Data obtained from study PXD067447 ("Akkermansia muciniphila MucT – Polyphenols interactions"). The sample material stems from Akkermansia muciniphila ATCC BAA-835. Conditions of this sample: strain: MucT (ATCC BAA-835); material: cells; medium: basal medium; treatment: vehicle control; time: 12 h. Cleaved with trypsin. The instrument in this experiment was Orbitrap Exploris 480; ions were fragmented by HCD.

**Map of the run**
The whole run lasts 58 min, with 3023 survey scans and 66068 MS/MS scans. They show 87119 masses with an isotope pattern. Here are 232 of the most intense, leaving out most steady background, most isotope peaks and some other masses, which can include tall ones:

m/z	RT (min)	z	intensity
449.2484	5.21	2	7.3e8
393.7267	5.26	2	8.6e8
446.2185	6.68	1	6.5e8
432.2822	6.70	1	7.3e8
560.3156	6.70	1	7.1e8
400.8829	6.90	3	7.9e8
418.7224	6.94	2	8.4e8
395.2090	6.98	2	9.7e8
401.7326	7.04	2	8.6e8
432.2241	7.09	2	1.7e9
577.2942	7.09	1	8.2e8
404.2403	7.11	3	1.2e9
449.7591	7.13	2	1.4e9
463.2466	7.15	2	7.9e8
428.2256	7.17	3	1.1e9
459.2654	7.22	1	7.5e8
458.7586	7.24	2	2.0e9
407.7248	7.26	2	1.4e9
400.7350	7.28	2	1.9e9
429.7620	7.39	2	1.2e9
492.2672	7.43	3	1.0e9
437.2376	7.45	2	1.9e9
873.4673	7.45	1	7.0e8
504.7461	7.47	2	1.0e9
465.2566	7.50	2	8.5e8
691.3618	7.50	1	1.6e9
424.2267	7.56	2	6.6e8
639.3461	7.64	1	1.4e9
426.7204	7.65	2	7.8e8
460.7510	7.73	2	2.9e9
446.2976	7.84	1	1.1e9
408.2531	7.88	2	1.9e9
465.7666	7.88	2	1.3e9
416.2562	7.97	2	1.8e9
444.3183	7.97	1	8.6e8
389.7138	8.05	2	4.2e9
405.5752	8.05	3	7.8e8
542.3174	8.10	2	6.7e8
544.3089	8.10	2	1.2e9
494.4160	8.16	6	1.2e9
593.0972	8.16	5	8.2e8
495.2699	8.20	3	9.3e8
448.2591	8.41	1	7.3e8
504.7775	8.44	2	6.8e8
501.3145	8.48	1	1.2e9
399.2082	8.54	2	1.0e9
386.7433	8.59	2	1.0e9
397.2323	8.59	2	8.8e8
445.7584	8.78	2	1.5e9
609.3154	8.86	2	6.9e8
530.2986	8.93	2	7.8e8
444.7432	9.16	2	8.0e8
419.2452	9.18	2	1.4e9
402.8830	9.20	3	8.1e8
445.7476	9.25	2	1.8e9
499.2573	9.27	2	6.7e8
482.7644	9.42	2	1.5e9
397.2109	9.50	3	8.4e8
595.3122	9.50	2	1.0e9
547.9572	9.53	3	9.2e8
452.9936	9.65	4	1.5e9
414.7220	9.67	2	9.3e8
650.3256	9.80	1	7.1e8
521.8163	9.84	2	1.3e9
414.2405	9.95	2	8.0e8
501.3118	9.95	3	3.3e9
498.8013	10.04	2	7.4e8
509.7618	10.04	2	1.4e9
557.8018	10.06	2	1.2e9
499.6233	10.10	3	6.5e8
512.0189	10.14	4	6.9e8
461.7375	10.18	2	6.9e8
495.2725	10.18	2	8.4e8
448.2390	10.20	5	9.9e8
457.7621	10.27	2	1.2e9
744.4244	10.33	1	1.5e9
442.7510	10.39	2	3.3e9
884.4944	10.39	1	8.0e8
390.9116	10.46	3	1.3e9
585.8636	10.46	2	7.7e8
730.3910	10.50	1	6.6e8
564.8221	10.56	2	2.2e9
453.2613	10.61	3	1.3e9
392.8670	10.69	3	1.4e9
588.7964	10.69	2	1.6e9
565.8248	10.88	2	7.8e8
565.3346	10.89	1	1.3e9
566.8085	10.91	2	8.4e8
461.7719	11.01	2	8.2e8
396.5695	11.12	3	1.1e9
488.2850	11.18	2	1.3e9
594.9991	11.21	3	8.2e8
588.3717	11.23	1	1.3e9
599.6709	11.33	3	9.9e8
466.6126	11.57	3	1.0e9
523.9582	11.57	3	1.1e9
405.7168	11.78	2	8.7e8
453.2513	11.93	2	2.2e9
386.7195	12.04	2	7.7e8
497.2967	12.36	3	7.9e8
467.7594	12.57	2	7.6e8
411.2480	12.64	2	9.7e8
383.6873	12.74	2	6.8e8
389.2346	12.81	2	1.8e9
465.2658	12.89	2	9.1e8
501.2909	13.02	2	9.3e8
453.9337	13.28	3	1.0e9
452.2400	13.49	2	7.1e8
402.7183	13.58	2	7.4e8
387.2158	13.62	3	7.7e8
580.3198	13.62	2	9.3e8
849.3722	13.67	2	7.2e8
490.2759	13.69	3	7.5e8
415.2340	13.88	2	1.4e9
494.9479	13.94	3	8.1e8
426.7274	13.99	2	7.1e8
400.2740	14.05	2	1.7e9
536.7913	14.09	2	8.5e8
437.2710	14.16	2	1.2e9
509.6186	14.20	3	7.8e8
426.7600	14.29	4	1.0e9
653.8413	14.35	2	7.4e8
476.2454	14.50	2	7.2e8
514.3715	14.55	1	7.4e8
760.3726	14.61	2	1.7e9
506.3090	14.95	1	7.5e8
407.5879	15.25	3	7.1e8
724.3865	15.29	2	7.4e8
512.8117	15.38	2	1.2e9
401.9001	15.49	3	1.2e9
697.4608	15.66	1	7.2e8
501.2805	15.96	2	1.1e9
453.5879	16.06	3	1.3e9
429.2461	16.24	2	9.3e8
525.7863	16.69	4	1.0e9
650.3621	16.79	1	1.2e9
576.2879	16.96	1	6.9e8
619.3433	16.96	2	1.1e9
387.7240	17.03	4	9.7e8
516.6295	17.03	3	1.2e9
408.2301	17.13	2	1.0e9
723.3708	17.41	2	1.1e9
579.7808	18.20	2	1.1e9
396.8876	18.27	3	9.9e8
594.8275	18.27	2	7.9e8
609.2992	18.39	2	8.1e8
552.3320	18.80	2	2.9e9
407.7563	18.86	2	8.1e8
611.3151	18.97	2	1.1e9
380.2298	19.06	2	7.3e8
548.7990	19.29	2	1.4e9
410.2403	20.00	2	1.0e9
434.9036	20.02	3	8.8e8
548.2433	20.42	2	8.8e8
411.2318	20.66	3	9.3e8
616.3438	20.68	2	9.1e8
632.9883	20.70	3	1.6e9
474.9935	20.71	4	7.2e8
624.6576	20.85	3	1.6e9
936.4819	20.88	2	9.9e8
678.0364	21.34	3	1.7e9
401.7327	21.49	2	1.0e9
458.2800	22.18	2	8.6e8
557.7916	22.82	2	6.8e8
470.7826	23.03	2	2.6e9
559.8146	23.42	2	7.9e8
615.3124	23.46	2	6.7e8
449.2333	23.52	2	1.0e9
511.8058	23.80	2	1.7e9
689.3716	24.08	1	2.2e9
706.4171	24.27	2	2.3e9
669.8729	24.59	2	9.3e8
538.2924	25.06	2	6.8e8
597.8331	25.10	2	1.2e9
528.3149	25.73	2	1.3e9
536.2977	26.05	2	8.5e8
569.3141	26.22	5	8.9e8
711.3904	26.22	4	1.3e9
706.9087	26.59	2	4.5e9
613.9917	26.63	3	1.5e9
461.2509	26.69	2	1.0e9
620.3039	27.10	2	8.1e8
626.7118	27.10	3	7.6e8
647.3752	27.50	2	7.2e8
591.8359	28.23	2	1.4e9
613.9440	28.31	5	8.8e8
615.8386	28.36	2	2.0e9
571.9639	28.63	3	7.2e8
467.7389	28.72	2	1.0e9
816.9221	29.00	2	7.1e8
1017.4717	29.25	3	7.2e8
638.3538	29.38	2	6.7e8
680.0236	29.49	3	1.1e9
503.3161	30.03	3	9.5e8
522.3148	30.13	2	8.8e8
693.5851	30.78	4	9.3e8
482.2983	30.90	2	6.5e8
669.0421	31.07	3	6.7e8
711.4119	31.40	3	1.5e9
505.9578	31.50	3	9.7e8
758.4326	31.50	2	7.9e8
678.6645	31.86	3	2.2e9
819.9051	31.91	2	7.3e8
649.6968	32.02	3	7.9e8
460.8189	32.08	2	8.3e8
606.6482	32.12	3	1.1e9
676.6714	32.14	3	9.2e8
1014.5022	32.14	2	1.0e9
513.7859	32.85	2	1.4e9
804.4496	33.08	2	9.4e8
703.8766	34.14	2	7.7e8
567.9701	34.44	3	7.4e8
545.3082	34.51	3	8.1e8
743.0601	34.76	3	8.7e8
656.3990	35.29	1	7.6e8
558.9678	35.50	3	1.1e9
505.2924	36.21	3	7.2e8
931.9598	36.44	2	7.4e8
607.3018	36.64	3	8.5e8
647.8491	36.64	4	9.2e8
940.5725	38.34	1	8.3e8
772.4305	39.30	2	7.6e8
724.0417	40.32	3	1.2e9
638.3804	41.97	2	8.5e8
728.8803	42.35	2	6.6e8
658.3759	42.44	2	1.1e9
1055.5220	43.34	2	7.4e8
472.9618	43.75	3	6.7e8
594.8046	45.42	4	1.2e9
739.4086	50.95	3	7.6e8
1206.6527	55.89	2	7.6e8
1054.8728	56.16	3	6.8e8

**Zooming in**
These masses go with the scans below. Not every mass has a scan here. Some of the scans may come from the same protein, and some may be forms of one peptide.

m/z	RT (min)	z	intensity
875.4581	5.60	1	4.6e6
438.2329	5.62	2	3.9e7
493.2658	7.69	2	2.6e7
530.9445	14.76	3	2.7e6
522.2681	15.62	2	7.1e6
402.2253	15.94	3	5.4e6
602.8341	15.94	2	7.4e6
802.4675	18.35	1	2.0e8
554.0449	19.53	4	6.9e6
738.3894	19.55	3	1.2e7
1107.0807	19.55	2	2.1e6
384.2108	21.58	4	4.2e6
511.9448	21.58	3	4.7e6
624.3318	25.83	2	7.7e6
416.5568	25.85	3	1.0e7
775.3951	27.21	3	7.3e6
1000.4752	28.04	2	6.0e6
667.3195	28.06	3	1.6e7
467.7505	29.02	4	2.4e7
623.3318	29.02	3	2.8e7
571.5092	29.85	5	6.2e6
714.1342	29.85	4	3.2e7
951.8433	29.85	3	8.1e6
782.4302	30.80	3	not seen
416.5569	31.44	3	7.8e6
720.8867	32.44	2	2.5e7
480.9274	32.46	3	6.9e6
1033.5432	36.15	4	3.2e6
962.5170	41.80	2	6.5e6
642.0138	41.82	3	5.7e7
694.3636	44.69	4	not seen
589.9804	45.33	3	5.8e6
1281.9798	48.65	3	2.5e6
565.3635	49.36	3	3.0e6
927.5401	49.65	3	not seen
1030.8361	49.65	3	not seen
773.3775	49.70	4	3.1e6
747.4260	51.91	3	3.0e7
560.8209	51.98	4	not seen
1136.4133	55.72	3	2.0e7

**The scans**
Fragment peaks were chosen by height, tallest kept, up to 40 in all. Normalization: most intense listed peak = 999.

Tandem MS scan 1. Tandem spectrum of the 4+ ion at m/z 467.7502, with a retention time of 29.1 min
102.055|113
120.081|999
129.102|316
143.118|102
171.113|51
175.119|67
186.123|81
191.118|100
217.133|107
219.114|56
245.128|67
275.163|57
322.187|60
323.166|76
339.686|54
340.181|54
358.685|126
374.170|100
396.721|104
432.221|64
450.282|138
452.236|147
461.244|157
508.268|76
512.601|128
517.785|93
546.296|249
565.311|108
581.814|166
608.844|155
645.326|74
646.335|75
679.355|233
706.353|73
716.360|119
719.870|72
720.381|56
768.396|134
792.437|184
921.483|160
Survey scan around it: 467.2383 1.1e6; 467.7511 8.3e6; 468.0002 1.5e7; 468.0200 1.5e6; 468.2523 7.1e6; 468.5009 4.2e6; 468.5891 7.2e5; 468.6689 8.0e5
Annotated peaks: 175.119 = y1, 322.187 = y2, 450.282 = y3, 565.311 = y4, 679.355 = y5, 340.181 = y5++, 792.437 = y6, 396.721 = y6++, 921.483 = y7, 461.244 = y7++, 517.785 = y8++, 546.296 = y9++, 581.814 = y10++, 646.335 = y11++, 719.870 = y12++, 768.396 = y13++, 512.601 = y13+++, 706.353 = b6, 217.133 = y3-NH3++, 452.236 = y7-H2O++, 143.118 = internal GL-CO, 171.113 = internal GL, 186.123 = internal GK, 245.128 = internal PF, 374.170 = internal PFE, 102.055 = immonium E, 120.081 = immonium F
Assignment: FGKPFEAGLELNDKFR (firm, 99%)
Protein: DNA topoisomerase (Amuc_0898, B2UQJ6)

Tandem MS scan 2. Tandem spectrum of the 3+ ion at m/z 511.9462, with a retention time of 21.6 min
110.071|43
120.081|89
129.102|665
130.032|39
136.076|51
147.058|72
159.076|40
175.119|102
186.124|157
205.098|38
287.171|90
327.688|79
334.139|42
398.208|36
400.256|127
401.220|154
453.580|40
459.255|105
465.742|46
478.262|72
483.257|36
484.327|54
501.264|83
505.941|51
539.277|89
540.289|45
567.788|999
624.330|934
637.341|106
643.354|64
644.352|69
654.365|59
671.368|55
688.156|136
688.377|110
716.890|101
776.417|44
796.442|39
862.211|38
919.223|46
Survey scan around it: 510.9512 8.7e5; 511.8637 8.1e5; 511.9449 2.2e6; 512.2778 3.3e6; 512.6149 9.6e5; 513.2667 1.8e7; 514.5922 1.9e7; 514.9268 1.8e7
Annotated peaks: 175.119 = y1, 654.365 = y5, 327.688 = y5++, 401.220 = y6++, 465.742 = y7++, 539.277 = y8++, 567.788 = y9++, 624.330 = y10++, 688.377 = y11++, 459.255 = y11+++, 716.890 = y12++, 478.262 = y12+++, 159.076 = b2, 287.171 = b3, 400.256 = b4, 540.289 = y4-NH3, 637.341 = y5-NH3, 505.941 = prec-H2O+++, 186.124 = internal GK, 205.098 = internal GF, 334.139 = internal GFE, 120.081 = immonium F
Assignment: TGKIGFEFPPRER (firm, 99%)
Protein: DNA topoisomerase (Amuc_0898, B2UQJ6)

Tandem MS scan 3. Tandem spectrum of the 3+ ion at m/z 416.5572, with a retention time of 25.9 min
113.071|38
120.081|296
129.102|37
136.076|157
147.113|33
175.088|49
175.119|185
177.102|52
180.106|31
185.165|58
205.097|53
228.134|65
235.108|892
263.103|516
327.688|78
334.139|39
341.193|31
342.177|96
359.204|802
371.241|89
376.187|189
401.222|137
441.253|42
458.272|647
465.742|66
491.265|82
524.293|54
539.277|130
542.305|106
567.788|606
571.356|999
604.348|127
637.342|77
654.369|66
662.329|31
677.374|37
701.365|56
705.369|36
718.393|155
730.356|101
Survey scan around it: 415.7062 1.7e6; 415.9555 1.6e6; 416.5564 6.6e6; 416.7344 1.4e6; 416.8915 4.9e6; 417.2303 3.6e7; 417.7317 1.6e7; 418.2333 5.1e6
Relative to scan 2, this peptide measures about 286.17 Da lighter. Shared peaks include scan 2's y1, y5, y5++, y6++, y7++, y8++ and y9++.
Annotated peaks: 175.119 = y1, 654.369 = y5, 327.688 = y5++, 401.222 = y6++, 465.742 = y7++, 539.277 = y8++, 567.788 = y9++, 637.342 = y5-NH3, 334.139 = internal GFE, 120.081 = immonium F
Assignment: IGFEFPPRER (firm, 99%)
Protein: DNA topoisomerase (Amuc_0898, B2UQJ6)
Another precursor seems to contribute: DFLVPSR (2+), giving 263.103 = b2, 359.204 = y3, 376.187 = b3, 458.272 = y4, 571.356 = y5

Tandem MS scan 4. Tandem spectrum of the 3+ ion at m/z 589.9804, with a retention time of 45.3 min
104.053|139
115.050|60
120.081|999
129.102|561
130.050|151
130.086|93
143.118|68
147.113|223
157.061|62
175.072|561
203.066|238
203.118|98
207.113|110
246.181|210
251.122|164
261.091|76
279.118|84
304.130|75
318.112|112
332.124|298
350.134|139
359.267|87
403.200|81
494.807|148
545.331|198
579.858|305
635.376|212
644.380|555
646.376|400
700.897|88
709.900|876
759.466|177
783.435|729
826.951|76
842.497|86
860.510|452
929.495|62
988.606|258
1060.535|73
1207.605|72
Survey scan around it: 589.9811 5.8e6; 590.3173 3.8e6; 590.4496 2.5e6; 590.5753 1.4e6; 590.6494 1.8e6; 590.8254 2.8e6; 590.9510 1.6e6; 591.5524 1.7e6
Annotated peaks: 147.113 = y1, 246.181 = y2, 359.267 = y3, 545.331 = y5, 646.376 = y6, 759.466 = y7, 860.510 = y8, 988.606 = y9, 494.807 = y9++, 579.858 = y11++, 644.380 = y12++, 709.900 = y13++, 783.435 = y14++, 826.951 = y15++, 203.066 = b2, 350.134 = b3, 129.102 = y1-H2O, 130.086 = y1-NH3, 842.497 = y8-H2O, 635.376 = y12-H2O++, 700.897 = y13-H2O++, 332.124 = b3-H2O, 175.072 = a2, 251.122 = internal FM-CO, 261.091 = internal ME, 279.118 = internal FM, 318.112 = internal MEG, 104.053 = immonium M, 120.081 = immonium F
Assignment: DSFMEGIKTLTGEIVK (firm, 99%)
Protein: DNA topoisomerase (Amuc_0898, B2UQJ6)

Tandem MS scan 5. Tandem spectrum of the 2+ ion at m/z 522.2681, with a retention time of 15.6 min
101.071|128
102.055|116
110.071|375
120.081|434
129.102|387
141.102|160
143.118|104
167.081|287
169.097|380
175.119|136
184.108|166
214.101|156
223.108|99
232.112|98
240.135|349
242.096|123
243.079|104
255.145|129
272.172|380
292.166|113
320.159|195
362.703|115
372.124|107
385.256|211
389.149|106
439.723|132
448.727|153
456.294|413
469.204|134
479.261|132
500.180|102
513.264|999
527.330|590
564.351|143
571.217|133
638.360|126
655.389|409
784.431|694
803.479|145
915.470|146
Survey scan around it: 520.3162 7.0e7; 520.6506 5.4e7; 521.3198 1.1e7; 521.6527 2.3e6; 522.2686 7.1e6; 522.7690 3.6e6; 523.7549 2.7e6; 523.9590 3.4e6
Annotated peaks: 175.119 = y1, 272.172 = y2, 385.256 = y3, 456.294 = y4, 527.330 = y5, 655.389 = y6, 784.431 = y7, 915.470 = y8, 389.149 = b3, 255.145 = y2-NH3, 638.360 = y6-NH3, 242.096 = b2-H2O, 243.079 = b2-NH3, 372.124 = b3-NH3, 500.180 = b4-NH3, 571.217 = b5-NH3, 101.071 = a1, 232.112 = a2, 513.264 = prec-H2O++, 102.055 = immonium E
Assignment: QMEQAALPR (firm, 99%)
Protein: DNA topoisomerase (Amuc_0898, B2UQJ6)

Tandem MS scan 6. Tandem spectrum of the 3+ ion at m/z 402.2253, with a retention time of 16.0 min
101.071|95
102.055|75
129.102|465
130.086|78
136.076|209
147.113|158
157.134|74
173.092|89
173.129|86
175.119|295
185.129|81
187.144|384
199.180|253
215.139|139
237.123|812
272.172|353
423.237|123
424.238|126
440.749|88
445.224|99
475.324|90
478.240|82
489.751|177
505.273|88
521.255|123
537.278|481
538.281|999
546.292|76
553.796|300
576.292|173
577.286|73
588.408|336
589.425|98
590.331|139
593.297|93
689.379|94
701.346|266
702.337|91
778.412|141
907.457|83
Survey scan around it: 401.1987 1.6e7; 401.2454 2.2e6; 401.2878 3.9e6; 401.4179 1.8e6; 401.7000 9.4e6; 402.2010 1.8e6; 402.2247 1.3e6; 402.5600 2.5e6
Annotated peaks: 147.113 = y1, 593.297 = y5, 778.412 = y7, 907.457 = y8, 489.751 = y9++, 546.292 = y10++, 129.102 = y1-H2O, 130.086 = y1-NH3, 445.224 = y8-H2O++, 199.180 = a2, 102.055 = immonium E
Assignment: ILAEGKSDLMK (firm, 99%)
Protein: DNA topoisomerase (Amuc_0898, B2UQJ6)

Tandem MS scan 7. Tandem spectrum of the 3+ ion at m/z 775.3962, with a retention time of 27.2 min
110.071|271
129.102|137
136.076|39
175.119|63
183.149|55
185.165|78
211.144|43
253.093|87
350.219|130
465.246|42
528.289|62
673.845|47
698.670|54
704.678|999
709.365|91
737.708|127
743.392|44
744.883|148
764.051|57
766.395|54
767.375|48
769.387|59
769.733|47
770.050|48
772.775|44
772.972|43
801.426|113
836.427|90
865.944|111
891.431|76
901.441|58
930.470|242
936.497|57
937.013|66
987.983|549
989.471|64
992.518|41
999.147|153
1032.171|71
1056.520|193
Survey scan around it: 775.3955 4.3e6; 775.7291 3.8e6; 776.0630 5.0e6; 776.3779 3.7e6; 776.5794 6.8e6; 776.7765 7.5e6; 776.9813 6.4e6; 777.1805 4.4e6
Annotated peaks: 175.119 = y1, 673.845 = y13++, 709.365 = y14++, 744.883 = y15++, 801.426 = y16++, 865.944 = y17++, 930.470 = y18++, 987.983 = y19++, 1056.520 = y20++, 704.678 = y20+++, 350.219 = b3, 465.246 = b4, 185.165 = a2, 769.387 = prec-H2O+++, 253.093 = internal HD, 110.071 = immonium H
Assignment: LVHDEELAAAMSERGLGTPATR (good, 90%)
Protein: DNA topoisomerase (Amuc_0898, B2UQJ6)

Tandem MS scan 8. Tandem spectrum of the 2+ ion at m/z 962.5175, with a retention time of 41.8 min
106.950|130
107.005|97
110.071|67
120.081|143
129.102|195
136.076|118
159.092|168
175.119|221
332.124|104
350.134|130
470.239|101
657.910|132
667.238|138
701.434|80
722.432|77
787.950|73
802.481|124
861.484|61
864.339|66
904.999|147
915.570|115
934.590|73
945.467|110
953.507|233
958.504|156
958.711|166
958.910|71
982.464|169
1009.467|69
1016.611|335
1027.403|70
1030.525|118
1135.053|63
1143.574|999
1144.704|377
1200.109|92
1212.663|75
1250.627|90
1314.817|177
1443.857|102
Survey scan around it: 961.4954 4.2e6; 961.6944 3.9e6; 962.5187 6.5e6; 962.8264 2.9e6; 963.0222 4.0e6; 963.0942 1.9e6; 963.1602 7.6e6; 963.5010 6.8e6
Against scan 4, the neutral mass is about 156.10 Da heavier. Shared peaks include scan 4's b3. Shifted by that mass: that scan's y5 to 701.434 (y6 here), y6 to 802.481 (y7 here), y7 to 915.570 (y8 here), y8 to 1016.611 (y9 here), y9 to 1144.704 (y10 here).
Annotated peaks: 175.119 = y1, 701.434 = y6, 802.481 = y7, 915.570 = y8, 1016.611 = y9, 1144.704 = y10, 1314.817 = y12, 657.910 = y12++, 1443.857 = y13, 722.432 = y13++, 787.950 = y14++, 861.484 = y15++, 904.999 = y16++, 350.134 = b3, 667.238 = b6, 1009.467 = b9, 332.124 = b3-H2O, 953.507 = prec-H2O++, 120.081 = immonium F
Assignment: DSFMEGIKTLTGEIVKR (firm, 99%)
Protein: DNA topoisomerase (Amuc_0898, B2UQJ6)

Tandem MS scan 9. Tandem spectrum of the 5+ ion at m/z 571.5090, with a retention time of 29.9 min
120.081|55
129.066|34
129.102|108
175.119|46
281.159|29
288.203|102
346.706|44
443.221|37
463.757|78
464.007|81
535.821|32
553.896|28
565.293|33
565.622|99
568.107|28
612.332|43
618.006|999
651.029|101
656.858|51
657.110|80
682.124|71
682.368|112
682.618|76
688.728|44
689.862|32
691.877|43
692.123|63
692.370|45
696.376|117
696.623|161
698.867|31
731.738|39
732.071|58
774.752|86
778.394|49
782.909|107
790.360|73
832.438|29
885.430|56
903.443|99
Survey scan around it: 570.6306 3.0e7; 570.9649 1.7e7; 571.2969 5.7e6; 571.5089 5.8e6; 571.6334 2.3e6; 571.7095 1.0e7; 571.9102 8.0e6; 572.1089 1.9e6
Annotated peaks: 175.119 = y1, 288.203 = y2, 535.821 = y9++, 618.006 = y16+++, 651.029 = y17+++, 688.728 = y18+++, 731.738 = y19+++, 774.752 = y20+++, 129.066 = b2, 790.360 = b8, 903.443 = b9, 885.430 = b9-H2O, 443.221 = b9-H2O++, 568.107 = prec-NH3^5, 732.071 = y19+++ isotope
Assignment: AGTSSKEELVPVRDGEQAALREIEIR (good, 90%)
Protein: DNA topoisomerase (Amuc_0898, B2UQJ6)

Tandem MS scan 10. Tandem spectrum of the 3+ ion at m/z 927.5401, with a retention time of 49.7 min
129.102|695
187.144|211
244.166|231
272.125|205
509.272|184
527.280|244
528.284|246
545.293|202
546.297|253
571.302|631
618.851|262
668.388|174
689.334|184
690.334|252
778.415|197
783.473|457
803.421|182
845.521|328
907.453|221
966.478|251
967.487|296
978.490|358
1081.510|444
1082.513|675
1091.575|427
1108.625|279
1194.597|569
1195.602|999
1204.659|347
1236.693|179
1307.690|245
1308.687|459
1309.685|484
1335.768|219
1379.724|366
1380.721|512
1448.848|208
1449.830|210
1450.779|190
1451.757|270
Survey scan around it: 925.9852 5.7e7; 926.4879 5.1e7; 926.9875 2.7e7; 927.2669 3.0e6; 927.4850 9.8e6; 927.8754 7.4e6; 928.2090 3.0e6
Against scan 6, the neutral mass is about 1575.94 Da heavier. Recurring here: scan 6's y7, y8 and y10++.
Annotated peaks: 778.415 = y7, 907.453 = y8, 978.490 = y9, 1091.575 = y10, 546.297 = y10++, 1204.659 = y11, 783.473 = b7, 1108.625 = b10, 1236.693 = b11, 618.851 = b11++, 1335.768 = b12, 668.388 = b12++, 1448.848 = b13, 845.521 = b15++, 129.102 = y1-H2O, 187.144 = a2
Assignment: TILGREIPLDQVLKILAEGKSDLMK (good, 90%)
Protein: DNA topoisomerase (Amuc_0898, B2UQJ6)

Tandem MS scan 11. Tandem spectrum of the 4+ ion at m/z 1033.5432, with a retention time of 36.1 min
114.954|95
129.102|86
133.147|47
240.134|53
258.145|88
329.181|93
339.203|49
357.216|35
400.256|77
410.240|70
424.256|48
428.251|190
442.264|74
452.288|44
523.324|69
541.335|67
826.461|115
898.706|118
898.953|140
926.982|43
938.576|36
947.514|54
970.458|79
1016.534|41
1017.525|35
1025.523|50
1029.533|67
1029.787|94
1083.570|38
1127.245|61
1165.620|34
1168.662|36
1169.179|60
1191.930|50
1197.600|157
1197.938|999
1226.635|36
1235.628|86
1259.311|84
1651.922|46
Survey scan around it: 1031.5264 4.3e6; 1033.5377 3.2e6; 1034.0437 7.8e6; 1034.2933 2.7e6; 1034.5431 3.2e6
Annotated peaks: 826.461 = y8, 1083.570 = y10, 1651.922 = y16, 1197.600 = y33+++, 258.145 = b3, 357.216 = b4, 428.251 = b5, 541.335 = b6, 240.134 = b3-H2O, 339.203 = b4-H2O, 410.240 = b5-H2O, 523.324 = b6-H2O, 400.256 = a5, 329.181 = internal ASVA
Assignment: VASVAIPDMGEHDVMETAKAWKIPSLTLGKEHAAVSVSR (tentative, 60%)
Protein: DNA topoisomerase (Amuc_0898, B2UQJ6), if the peptide is right

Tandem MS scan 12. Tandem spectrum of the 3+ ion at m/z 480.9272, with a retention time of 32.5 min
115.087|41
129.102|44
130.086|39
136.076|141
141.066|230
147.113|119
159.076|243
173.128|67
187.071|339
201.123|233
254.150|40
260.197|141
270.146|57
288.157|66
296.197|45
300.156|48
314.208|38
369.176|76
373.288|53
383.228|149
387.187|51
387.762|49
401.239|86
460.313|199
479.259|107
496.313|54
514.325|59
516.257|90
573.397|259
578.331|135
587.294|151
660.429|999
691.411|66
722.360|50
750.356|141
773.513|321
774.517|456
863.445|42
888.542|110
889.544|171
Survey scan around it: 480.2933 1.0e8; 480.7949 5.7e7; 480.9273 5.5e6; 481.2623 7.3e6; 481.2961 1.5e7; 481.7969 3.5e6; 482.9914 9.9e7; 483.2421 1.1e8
Annotated peaks: 147.113 = y1, 479.259 = y4, 578.331 = y5, 691.411 = y6, 516.257 = b4, 587.294 = b5, 750.356 = b6, 863.445 = b7, 129.102 = y1-H2O, 130.086 = y1-NH3, 201.123 = y2-NH3, 722.360 = a6, 136.076 = immonium Y
Assignment: RPFDAYLVFNAK (firm, 99%)
Protein: DNA topoisomerase (Amuc_0898, B2UQJ6)
Another precursor seems to contribute: ADISLSLLK (2+), giving 187.071 = b2, 260.197 = y2, 300.156 = b3, 387.187 = b4, 460.313 = y4, 573.397 = y5, 660.429 = y6, 773.513 = y7, 888.542 = y8

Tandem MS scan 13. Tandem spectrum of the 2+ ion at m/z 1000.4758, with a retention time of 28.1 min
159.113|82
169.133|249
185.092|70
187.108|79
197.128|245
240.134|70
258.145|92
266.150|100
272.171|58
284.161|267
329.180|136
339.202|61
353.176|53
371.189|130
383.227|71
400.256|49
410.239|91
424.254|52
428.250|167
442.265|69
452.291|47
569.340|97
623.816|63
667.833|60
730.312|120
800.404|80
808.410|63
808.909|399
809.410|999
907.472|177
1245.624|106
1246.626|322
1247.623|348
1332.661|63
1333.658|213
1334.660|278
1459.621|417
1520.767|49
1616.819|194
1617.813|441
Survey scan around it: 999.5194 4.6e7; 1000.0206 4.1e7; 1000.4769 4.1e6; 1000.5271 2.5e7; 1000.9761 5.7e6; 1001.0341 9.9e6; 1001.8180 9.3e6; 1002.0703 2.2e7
Annotated peaks: 1459.621 = y13, 730.312 = y13++, 258.145 = b3, 428.250 = b5, 240.134 = b3-H2O, 339.202 = b4-H2O, 410.239 = b5-H2O, 400.256 = a5
Assignment: VASVAIPDMGEHDVMETAK (tentative, 60%)
Protein: DNA topoisomerase (Amuc_0898, B2UQJ6), if the peptide is right
Another precursor seems to contribute: SVPVPSVSPSYNNTPLSPR (2+), giving 187.108 = b2, 272.171 = y2, 284.161 = b3, 383.227 = b4, 569.340 = y5, 1245.624 = y11, 1332.661 = y12

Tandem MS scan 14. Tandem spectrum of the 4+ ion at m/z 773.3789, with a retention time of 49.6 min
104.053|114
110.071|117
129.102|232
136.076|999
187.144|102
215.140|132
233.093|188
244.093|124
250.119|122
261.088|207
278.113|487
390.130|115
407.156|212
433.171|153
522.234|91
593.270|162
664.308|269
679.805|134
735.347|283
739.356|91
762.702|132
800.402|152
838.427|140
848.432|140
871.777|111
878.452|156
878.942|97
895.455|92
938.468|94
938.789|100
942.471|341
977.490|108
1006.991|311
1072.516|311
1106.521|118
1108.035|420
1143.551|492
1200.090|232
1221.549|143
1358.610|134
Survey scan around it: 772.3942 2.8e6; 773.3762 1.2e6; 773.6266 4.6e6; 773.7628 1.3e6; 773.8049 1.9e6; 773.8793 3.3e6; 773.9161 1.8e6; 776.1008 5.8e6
Annotated peaks: 522.234 = y4, 593.270 = y5, 664.308 = y6, 735.347 = y7, 848.432 = y8, 977.490 = y9, 1106.521 = y10, 1221.549 = y11, 1358.610 = y12, 679.805 = y12++, 878.452 = y16++, 942.471 = y18++, 1006.991 = y19++, 1072.516 = y20++, 1108.035 = y21++, 1143.551 = y22++, 762.702 = y22+++, 1200.090 = y23++, 800.402 = y23+++, 871.777 = y25+++, 895.455 = y26+++, 938.468 = y27+++, 278.113 = b2, 407.156 = b3, 261.088 = b2-NH3, 390.130 = b3-NH3, 250.119 = a2, 187.144 = internal TL-CO, 215.140 = internal TL, 244.093 = internal NE, 104.053 = immonium M, 110.071 = immonium H, 136.076 = immonium Y
Assignment: YNEATLLAAMEGAGKLVHDEELAAAMSER (firm, 99%)
Protein: DNA topoisomerase (Amuc_0898, B2UQJ6)

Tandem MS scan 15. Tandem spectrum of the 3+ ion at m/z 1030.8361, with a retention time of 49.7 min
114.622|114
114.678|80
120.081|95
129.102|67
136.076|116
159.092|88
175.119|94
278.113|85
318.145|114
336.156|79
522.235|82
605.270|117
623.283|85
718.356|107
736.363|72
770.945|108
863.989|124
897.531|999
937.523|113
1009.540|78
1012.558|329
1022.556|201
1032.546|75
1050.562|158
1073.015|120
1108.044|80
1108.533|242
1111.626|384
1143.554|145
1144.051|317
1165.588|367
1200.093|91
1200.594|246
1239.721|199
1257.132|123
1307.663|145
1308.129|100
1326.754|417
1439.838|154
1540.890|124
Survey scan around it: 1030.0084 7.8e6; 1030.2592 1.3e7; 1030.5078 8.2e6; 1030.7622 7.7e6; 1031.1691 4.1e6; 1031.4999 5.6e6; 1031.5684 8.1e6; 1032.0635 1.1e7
The same neutral mass as scan 14, at another charge and at about the same time. The peaks in common include scan 14's b2, y4, y21++, y22++ and y23++.
Annotated peaks: 175.119 = y1, 522.235 = y4, 1108.044 = y21++, 1143.554 = y22++, 1200.093 = y23++, 278.113 = b2, 136.076 = immonium Y, 1144.051 = y22++ isotope, 1200.594 = y23++ isotope
Assignment: YNEATLLAAMEGAGKLVHDEELAAAMSER (tentative, 60%)
Protein: DNA topoisomerase (Amuc_0898, B2UQJ6), if the peptide is right

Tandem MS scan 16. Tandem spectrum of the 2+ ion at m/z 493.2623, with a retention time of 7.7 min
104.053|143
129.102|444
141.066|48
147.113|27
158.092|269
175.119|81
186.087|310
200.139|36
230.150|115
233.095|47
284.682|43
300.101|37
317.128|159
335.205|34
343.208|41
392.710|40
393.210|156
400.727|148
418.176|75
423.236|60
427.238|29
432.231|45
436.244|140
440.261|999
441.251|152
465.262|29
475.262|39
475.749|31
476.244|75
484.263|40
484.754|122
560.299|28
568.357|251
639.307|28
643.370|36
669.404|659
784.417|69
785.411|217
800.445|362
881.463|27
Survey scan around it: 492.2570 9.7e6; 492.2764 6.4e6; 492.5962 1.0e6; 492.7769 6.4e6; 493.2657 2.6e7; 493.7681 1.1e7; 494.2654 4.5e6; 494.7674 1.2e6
Annotated peaks: 175.119 = y1, 343.208 = y3, 440.261 = y4, 568.357 = y5, 284.682 = y5++, 669.404 = y6, 335.205 = y6++, 800.445 = y7, 400.727 = y7++, 436.244 = y8++, 186.087 = b2, 317.128 = b3, 418.176 = b4, 423.236 = y4-NH3, 427.238 = y8-H2O++, 300.101 = b3-NH3, 158.092 = a2, 484.263 = prec-H2O++, 484.754 = prec-NH3++, 230.150 = internal TK, 233.095 = internal MT, 104.053 = immonium M
Assignment: NAMTKPPAR (good, 90%)
Protein: DNA topoisomerase (Amuc_0898, B2UQJ6)

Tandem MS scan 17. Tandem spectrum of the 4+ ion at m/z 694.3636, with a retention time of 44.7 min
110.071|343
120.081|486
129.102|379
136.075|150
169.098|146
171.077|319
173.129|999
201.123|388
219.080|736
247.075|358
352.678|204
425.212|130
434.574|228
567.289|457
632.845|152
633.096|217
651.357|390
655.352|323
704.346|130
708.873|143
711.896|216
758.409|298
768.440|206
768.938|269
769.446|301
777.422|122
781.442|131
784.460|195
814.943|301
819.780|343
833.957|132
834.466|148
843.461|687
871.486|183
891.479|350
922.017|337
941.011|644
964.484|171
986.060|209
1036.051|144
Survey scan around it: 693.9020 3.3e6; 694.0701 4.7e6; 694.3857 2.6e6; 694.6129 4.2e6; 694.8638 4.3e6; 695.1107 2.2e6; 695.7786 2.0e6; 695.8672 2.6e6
Annotated peaks: 567.289 = y5, 704.346 = y6, 352.678 = y6++, 651.357 = y12++, 434.574 = y12+++, 708.873 = y13++, 758.409 = y14++, 814.943 = y15++, 871.486 = y16++, 922.017 = y17++, 986.060 = y18++, 781.442 = y21+++, 819.780 = y22+++, 843.461 = y23+++, 632.845 = y23++++, 247.075 = b2, 1036.051 = b19++, 219.080 = a2, 110.071 = immonium H, 120.081 = immonium F, 633.096 = y23++++ isotope
Assignment: DMADEELKTLIVDGRTGILHGFTSR (firm, 99%)
Protein: DNA topoisomerase (Amuc_0898, B2UQJ6)

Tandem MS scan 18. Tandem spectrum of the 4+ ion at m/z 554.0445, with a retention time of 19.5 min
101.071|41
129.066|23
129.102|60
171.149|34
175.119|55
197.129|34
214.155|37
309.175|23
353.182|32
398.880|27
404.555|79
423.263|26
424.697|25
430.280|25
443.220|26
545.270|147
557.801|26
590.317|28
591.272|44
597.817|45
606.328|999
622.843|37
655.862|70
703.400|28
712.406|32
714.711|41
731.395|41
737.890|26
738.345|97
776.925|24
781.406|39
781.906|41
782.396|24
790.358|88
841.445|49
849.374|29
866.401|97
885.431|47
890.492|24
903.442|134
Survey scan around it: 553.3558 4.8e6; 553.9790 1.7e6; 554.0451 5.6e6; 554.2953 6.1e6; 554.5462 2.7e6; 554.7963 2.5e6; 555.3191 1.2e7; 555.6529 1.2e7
Compared with scan 9, this peptide measures about 640.36 Da lighter. Recurring here: that scan's b2, b8, b9 and y1. Shifted by that mass, divided by the ion's charge: that scan's y16+++ to 404.555 (y11+++ here).
Annotated peaks: 175.119 = y1, 430.280 = y4, 557.801 = y10++, 606.328 = y11++, 404.555 = y11+++, 655.862 = y12++, 712.406 = y13++, 776.925 = y14++, 841.445 = y15++, 714.711 = y20+++, 129.066 = b2, 790.358 = b8, 903.442 = b9, 597.817 = y11-NH3++, 703.400 = y13-H2O++, 885.431 = b9-H2O, 443.220 = b9-H2O++, 101.071 = a2, 197.129 = internal VP
Assignment: AGTSSKEELVPVRDGEQAALR (firm, 99%)
Protein: DNA topoisomerase (Amuc_0898, B2UQJ6)

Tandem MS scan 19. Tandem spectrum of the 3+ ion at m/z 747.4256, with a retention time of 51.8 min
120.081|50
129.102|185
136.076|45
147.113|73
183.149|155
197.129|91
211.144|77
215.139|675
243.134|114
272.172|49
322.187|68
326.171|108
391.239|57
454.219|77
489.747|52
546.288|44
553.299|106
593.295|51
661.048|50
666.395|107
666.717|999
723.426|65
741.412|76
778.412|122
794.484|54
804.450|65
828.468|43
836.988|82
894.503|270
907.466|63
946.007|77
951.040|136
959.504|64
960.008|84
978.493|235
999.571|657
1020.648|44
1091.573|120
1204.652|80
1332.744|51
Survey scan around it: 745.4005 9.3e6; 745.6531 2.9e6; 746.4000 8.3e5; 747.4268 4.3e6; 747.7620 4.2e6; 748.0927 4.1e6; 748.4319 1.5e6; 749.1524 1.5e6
Compared with scan 10, the neutral mass is about 540.34 Da lighter. Recurring here: that scan's y7, y8, y9, y10, y10++ and y11. Shifted by that mass: scan 10's b7 to 243.134 (b2 here).
Annotated peaks: 147.113 = y1, 391.239 = y3, 593.295 = y5, 778.412 = y7, 907.466 = y8, 978.493 = y9, 489.747 = y9++, 1091.573 = y10, 546.288 = y10++, 1204.652 = y11, 1332.744 = y12, 723.426 = y13++, 836.988 = y15++, 894.503 = y16++, 951.040 = y17++, 999.571 = y18++, 666.717 = y18+++, 243.134 = b2, 129.102 = y1-H2O, 828.468 = y15-NH3++, 215.139 = a2, 741.412 = prec-H2O+++, 183.149 = internal IP-CO, 211.144 = internal IP, 326.171 = internal PLD, 553.299 = internal PLDQV
Assignment: EIPLDQVLKILAEGKSDLMK (firm, 99%)
Protein: DNA topoisomerase (Amuc_0898, B2UQJ6)

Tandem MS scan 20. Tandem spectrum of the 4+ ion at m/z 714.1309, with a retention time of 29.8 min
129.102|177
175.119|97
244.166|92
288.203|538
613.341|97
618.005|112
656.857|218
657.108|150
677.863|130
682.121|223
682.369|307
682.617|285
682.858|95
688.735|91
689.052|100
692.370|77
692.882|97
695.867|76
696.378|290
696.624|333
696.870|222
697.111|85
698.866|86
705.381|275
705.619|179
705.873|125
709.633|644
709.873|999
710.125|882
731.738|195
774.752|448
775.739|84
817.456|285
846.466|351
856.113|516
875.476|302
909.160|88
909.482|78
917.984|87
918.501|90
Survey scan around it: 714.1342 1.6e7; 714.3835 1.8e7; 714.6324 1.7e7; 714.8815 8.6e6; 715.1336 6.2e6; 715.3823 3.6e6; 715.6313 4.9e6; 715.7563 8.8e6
The same neutral mass as scan 9, at another charge and at about the same time. Shared peaks include scan 9's y1, y2, y16+++, y18+++, y19+++ and y20+++.
Annotated peaks: 175.119 = y1, 288.203 = y2, 692.882 = y12++, 618.005 = y16+++, 688.735 = y18+++, 731.738 = y19+++, 774.752 = y20+++, 817.456 = y21+++, 846.466 = y22+++, 875.476 = y23+++, 656.857 = y23++++, 909.160 = y24+++, 682.121 = y24++++, 696.378 = y25++++, 677.863 = b13++, 856.113 = b24+++, 917.984 = y16-NH3++, 709.633 = prec-H2O++++, 709.873 = prec-NH3++++, 657.108 = y23++++ isotope, 682.369 = y24++++ isotope, 682.617 = y24++++ 2nd isotope, 696.624 = y25++++ isotope, 696.870 = y25++++ 2nd isotope, 710.125 = prec-NH3++++ isotope
Assignment: AGTSSKEELVPVRDGEQAALREIEIR (good, 90%)
Protein: DNA topoisomerase (Amuc_0898, B2UQJ6)

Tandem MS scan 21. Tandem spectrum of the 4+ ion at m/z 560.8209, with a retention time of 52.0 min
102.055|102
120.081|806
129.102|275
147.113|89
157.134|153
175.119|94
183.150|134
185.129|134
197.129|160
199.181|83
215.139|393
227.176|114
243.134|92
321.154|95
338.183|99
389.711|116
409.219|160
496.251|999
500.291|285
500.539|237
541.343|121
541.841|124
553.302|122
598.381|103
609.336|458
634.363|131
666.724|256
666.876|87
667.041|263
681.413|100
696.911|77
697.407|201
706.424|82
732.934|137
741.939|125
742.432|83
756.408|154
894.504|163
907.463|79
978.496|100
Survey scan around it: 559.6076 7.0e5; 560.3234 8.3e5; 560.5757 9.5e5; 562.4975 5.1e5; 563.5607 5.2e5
The same neutral mass as scan 19, in a different charge state and at about the same time. Recurring here: that scan's b2, y1, y8, y9, y16++ and y18+++.
Annotated peaks: 147.113 = y1, 389.711 = y7++, 907.463 = y8, 978.496 = y9, 666.876 = y12++, 894.504 = y16++, 634.363 = y17+++, 666.724 = y18+++, 500.291 = y18++++, 243.134 = b2, 129.102 = y1-H2O, 102.055 = a1, 215.139 = a2, 553.302 = internal PLDQV, 500.539 = y18++++ isotope
Assignment: EIPLDQVLKILAEGKSDLMK (good, 90%)
Protein: DNA topoisomerase (Amuc_0898, B2UQJ6)

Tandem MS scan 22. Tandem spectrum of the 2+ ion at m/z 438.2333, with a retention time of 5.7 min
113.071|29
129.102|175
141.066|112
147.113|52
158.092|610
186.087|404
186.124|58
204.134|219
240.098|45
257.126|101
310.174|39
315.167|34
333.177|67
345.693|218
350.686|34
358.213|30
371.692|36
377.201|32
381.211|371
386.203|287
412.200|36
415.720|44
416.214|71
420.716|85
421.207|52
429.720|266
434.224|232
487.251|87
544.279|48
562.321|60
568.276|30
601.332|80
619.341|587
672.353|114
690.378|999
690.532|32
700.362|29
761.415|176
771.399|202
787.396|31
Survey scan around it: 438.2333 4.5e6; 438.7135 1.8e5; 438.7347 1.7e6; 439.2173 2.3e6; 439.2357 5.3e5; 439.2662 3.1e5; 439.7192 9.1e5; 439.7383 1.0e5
Annotated peaks: 147.113 = y1, 204.134 = y2, 333.177 = y3, 434.224 = y4, 562.321 = y5, 619.341 = y6, 310.174 = y6++, 690.378 = y7, 345.693 = y7++, 761.415 = y8, 381.211 = y8++, 186.087 = b2, 257.126 = b3, 129.102 = y1-H2O, 186.124 = y2-H2O, 315.167 = y3-H2O, 416.214 = y4-H2O, 601.332 = y6-H2O, 240.098 = b3-NH3, 158.092 = a2, 429.720 = prec-NH3++
Assignment: NAAGKTEGK (firm, 99%)
Protein: DNA topoisomerase (Amuc_0898, B2UQJ6)

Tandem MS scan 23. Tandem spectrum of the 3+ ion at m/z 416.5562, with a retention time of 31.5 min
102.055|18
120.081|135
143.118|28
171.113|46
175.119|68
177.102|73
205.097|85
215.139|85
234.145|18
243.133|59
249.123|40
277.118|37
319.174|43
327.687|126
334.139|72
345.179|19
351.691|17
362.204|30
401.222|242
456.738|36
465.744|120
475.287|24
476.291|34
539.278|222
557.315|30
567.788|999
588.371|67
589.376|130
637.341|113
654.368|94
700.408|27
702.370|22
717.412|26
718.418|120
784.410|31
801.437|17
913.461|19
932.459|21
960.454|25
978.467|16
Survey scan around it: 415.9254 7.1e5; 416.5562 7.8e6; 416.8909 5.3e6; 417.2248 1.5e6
Same precursor as scan 3, but 6 min later. Shared peaks include that scan's y1, y5, y5++, y6++, y7++, y8++ and y9++.
Annotated peaks: 175.119 = y1, 557.315 = y4, 654.368 = y5, 327.687 = y5++, 801.437 = y6, 401.222 = y6++, 465.744 = y7++, 539.278 = y8++, 567.788 = y9++, 171.113 = b2, 637.341 = y5-NH3, 319.174 = y5-NH3++, 784.410 = y6-NH3, 913.461 = y7-NH3, 456.738 = y7-H2O++, 143.118 = a2, 177.102 = internal GF-CO, 205.097 = internal GF, 249.123 = internal FE-CO, 277.118 = internal FE, 334.139 = internal GFE, 102.055 = immonium E, 120.081 = immonium F
Assignment: IGFEFPPRER (firm, 99%)
Protein: DNA topoisomerase (Amuc_0898, B2UQJ6)

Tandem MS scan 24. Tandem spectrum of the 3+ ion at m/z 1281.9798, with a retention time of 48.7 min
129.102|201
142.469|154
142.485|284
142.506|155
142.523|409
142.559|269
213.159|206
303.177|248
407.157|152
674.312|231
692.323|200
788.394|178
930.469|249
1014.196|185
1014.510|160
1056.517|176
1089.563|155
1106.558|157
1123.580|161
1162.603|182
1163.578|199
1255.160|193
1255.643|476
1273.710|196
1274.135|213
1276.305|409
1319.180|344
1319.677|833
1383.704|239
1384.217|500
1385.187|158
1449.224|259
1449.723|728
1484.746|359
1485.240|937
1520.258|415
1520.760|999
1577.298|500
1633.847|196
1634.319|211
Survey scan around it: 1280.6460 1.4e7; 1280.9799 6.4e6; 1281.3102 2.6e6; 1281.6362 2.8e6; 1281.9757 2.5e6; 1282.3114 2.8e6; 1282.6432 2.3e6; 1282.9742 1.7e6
Relative to scan 14, this peptide measures about 753.43 Da heavier. The peaks in common include scan 14's b3. Moved by the same mass, divided by the ion's charge: scan 14's y12++ to 1056.517 (y20++ here), y16++ to 1255.160 (y24++ here), y18++ to 1319.180 (y26++ here), y19++ to 1383.704 (y27++ here), y20++ to 1449.224 (y28++ here).
Annotated peaks: 930.469 = y18++, 1056.517 = y20++, 1162.603 = y22++, 1255.160 = y24++, 1319.180 = y26++, 1383.704 = y27++, 1449.224 = y28++, 1484.746 = y29++, 1520.258 = y30++, 407.157 = b3, 692.323 = b6, 1520.760 = b15, 1633.847 = b16, 674.312 = b6-H2O, 788.394 = b7-NH3, 1385.187 = b27-H2O++, 1449.723 = b28-H2O++, 1276.305 = prec-NH3+++, 1319.677 = y26++ isotope, 1384.217 = y27++ isotope, 1485.240 = y29++ isotope
Assignment: YNEATLLAAMEGAGKLVHDEELAAAMSERGLGTPATR (good, 90%)
Protein: DNA topoisomerase (Amuc_0898, B2UQJ6)

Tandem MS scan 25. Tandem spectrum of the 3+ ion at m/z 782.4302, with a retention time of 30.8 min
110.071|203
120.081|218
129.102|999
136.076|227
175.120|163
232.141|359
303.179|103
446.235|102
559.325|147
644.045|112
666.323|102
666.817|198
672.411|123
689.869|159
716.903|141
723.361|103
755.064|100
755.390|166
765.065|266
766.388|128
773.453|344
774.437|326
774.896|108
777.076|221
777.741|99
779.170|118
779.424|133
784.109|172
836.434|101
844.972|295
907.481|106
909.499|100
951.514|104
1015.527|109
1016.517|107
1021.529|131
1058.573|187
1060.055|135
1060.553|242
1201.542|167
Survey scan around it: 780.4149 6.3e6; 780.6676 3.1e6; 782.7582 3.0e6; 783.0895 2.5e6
Annotated peaks: 175.120 = y1, 232.141 = y2, 446.235 = y4, 559.325 = y5, 672.411 = y6, 773.453 = y7, 666.323 = b12++
Assignment: KVISGRDMADEELKTLIVDGR (good, 90%)
Protein: DNA topoisomerase (Amuc_0898, B2UQJ6)

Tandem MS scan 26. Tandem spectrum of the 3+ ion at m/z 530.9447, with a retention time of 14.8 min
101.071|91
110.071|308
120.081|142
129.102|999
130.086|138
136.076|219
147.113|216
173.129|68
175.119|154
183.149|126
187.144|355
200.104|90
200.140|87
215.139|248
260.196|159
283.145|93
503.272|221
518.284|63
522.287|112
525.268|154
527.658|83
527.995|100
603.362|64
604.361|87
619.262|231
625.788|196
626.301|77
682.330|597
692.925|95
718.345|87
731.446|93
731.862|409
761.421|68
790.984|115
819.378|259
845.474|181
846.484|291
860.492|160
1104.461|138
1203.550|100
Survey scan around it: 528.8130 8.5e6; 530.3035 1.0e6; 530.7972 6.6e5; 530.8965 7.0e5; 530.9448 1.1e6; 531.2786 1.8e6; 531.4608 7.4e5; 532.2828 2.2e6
Annotated peaks: 147.113 = y1, 260.196 = y2, 518.284 = y4, 625.788 = y11++, 682.330 = y12++, 731.862 = y13++, 129.102 = y1-H2O, 130.086 = y1-NH3, 525.268 = prec-NH3+++
Assignment: KVISGRDMADEELK (good, 90%)
Protein: DNA topoisomerase (Amuc_0898, B2UQJ6)

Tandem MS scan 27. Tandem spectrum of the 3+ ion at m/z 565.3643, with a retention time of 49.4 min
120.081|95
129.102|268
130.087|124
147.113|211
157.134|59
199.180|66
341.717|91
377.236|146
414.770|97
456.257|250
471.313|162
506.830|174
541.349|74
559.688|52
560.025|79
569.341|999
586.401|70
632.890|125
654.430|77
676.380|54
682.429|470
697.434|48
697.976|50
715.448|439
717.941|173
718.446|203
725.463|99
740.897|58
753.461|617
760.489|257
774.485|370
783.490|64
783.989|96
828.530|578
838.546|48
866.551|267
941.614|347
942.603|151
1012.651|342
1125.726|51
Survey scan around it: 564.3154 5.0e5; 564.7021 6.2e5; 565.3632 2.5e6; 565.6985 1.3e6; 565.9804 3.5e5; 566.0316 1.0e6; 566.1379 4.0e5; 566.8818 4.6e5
Annotated peaks: 147.113 = y1, 586.401 = y5, 715.448 = y6, 828.530 = y7, 414.770 = y7++, 941.614 = y8, 471.313 = y8++, 1012.651 = y9, 506.830 = y9++, 1125.726 = y10, 456.257 = b4, 569.341 = b5, 682.429 = b6, 341.717 = b6++, 753.461 = b7, 377.236 = b7++, 866.551 = b8, 632.890 = b11++, 717.941 = b13++, 774.485 = b14++, 129.102 = y1-H2O, 130.087 = y1-NH3, 697.434 = y6-H2O, 760.489 = y14-H2O++, 541.349 = a5, 654.430 = a6, 725.463 = a7, 838.546 = a8, 559.688 = prec-NH3+++, 560.025 = prec-NH3+++ isotope, 718.446 = b13++ isotope
Assignment: RGIELIALLERIGLK (firm, 99%)
Protein: DNA topoisomerase (Amuc_0898, B2UQJ6)

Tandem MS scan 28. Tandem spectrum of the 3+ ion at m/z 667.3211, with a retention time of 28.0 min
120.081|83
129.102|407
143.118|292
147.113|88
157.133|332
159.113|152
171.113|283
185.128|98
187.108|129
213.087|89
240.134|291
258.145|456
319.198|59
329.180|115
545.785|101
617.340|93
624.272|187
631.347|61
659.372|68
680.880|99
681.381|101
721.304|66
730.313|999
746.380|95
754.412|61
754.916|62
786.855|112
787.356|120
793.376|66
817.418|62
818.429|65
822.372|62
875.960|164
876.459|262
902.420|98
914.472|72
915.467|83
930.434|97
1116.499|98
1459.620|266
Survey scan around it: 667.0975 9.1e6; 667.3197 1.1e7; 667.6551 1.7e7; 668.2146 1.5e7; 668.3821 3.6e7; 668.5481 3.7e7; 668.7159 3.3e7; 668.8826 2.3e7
Annotated peaks: 147.113 = y1, 319.198 = y3, 793.376 = y7, 930.434 = y8, 1116.499 = y10, 624.272 = y11++, 1459.620 = y13, 730.313 = y13++, 786.855 = y14++, 822.372 = y15++, 171.113 = b2, 258.145 = b3, 129.102 = y1-H2O, 721.304 = y13-H2O++, 240.134 = b3-H2O, 143.118 = a2, 157.133 = internal AI-CO, 159.113 = internal SV-CO, 185.128 = internal AI, 187.108 = internal SV, 213.087 = internal PD, 329.180 = internal ASVA, 787.356 = y14++ isotope
Assignment: VASVAIPDMGEHDVMETAK (firm, 99%)
Protein: DNA topoisomerase (Amuc_0898, B2UQJ6)
Another precursor seems to contribute: MRPLRPHIQMVFQDPAESLNQR (4+), giving 617.340 = y5, 746.380 = y6, 817.418 = y7, 914.472 = y8

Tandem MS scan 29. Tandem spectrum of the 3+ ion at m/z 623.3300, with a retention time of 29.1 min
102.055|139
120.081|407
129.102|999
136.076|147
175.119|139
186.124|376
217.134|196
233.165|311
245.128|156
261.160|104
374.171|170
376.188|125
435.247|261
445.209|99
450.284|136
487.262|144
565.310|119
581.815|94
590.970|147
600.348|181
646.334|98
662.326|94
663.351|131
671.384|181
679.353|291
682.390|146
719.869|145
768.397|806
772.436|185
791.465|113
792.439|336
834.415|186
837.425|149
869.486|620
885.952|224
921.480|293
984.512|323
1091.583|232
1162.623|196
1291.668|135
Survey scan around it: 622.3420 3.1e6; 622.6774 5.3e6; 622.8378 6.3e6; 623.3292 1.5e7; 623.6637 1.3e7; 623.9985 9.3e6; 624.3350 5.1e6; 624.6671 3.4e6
The same neutral mass as scan 1, in a different charge state and at about the same time. Shared peaks include scan 1's y4, y5, y6, y7, y10++, y11++, y12++ and y13++.
Annotated peaks: 175.119 = y1, 450.284 = y3, 565.310 = y4, 679.353 = y5, 792.439 = y6, 921.480 = y7, 1091.583 = y9, 1162.623 = y10, 581.815 = y10++, 1291.668 = y11, 646.334 = y11++, 719.869 = y12++, 768.397 = y13++, 834.415 = b8, 217.134 = y3-NH3++, 662.326 = y5-NH3, 186.124 = internal GK, 245.128 = internal PF, 374.171 = internal PFE, 445.209 = internal PFEA, 102.055 = immonium E, 120.081 = immonium F
Assignment: FGKPFEAGLELNDKFR (firm, 99%)
Protein: DNA topoisomerase (Amuc_0898, B2UQJ6)
Another precursor seems to contribute: LFDPTAITNPR (2+), giving 261.160 = b2, 376.188 = b3, 487.262 = y4, 600.348 = y5, 671.384 = y6, 772.436 = y7, 869.486 = y8, 984.512 = y9

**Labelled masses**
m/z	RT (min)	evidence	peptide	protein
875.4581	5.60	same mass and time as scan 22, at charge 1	NAAGKTEGK	DNA topoisomerase (B2UQJ6)
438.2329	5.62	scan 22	NAAGKTEGK	DNA topoisomerase (B2UQJ6)
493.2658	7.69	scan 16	NAMTKPPAR	DNA topoisomerase (B2UQJ6)
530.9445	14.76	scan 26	KVISGRDMADEELK	DNA topoisomerase (B2UQJ6)
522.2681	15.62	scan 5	QMEQAALPR	DNA topoisomerase (B2UQJ6)
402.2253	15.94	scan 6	ILAEGKSDLMK	DNA topoisomerase (B2UQJ6)
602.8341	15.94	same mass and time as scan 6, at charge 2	ILAEGKSDLMK	DNA topoisomerase (B2UQJ6)
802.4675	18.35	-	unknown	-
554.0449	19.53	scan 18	AGTSSKEELVPVRDGEQAALR	DNA topoisomerase (B2UQJ6)
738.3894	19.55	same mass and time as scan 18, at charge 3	AGTSSKEELVPVRDGEQAALR	DNA topoisomerase (B2UQJ6)
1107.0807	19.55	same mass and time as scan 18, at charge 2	AGTSSKEELVPVRDGEQAALR	DNA topoisomerase (B2UQJ6)
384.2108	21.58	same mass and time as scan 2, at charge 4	TGKIGFEFPPRER	DNA topoisomerase (B2UQJ6)
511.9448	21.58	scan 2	TGKIGFEFPPRER	DNA topoisomerase (B2UQJ6)
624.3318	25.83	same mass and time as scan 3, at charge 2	IGFEFPPRER	DNA topoisomerase (B2UQJ6)
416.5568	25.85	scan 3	IGFEFPPRER	DNA topoisomerase (B2UQJ6)
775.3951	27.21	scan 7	LVHDEELAAAMSERGLGTPATR	DNA topoisomerase (B2UQJ6)
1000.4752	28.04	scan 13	VASVAIPDMGEHDVMETAK (uncertain)	DNA topoisomerase (B2UQJ6), if the peptide is right
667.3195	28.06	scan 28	VASVAIPDMGEHDVMETAK	DNA topoisomerase (B2UQJ6)
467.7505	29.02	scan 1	FGKPFEAGLELNDKFR	DNA topoisomerase (B2UQJ6)
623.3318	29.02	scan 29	FGKPFEAGLELNDKFR	DNA topoisomerase (B2UQJ6)
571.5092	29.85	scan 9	AGTSSKEELVPVRDGEQAALREIEIR	DNA topoisomerase (B2UQJ6)
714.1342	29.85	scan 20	AGTSSKEELVPVRDGEQAALREIEIR	DNA topoisomerase (B2UQJ6)
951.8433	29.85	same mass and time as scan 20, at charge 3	AGTSSKEELVPVRDGEQAALREIEIR	DNA topoisomerase (B2UQJ6)
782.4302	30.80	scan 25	KVISGRDMADEELKTLIVDGR	DNA topoisomerase (B2UQJ6)
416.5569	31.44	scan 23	IGFEFPPRER	DNA topoisomerase (B2UQJ6)
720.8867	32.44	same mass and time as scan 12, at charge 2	RPFDAYLVFNAK	DNA topoisomerase (B2UQJ6)
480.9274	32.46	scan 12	RPFDAYLVFNAK	DNA topoisomerase (B2UQJ6)
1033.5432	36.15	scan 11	VASVAIPDMGEHDVMETAKAWKIPSLTLGKEHAAVSVSR (uncertain)	DNA topoisomerase (B2UQJ6), if the peptide is right
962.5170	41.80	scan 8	DSFMEGIKTLTGEIVKR	DNA topoisomerase (B2UQJ6)
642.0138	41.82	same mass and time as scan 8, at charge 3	DSFMEGIKTLTGEIVKR	DNA topoisomerase (B2UQJ6)
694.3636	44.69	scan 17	DMADEELKTLIVDGRTGILHGFTSR	DNA topoisomerase (B2UQJ6)
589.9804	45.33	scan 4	DSFMEGIKTLTGEIVK	DNA topoisomerase (B2UQJ6)
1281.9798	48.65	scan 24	YNEATLLAAMEGAGKLVHDEELAAAMSERGLGTPATR	DNA topoisomerase (B2UQJ6)
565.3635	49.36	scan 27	RGIELIALLERIGLK	DNA topoisomerase (B2UQJ6)
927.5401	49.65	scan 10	TILGREIPLDQVLKILAEGKSDLMK	DNA topoisomerase (B2UQJ6)
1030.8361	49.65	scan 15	YNEATLLAAMEGAGKLVHDEELAAAMSER (uncertain)	DNA topoisomerase (B2UQJ6), if the peptide is right
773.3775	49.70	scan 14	YNEATLLAAMEGAGKLVHDEELAAAMSER	DNA topoisomerase (B2UQJ6)
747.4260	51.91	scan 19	EIPLDQVLKILAEGKSDLMK	DNA topoisomerase (B2UQJ6)
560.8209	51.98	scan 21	EIPLDQVLKILAEGKSDLMK	DNA topoisomerase (B2UQJ6)
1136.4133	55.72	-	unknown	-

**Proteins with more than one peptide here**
- Scans 1, 2, 3, 4, 5, 6, 7, 8, 9, 10, 12, 14, 16, 17, 18, 19, 20, 21, 22, 23, 24, 25, 26, 27, 28 and 29: 22 peptides of DNA topoisomerase (Amuc_0898, B2UQJ6). These scans cover residues 465-536, 561-575, 592-617, 663-709, 731-749, 770-794, 803-827 and 833-841 of its 869 residues. Scans 11, 13 and 15 may belong here too.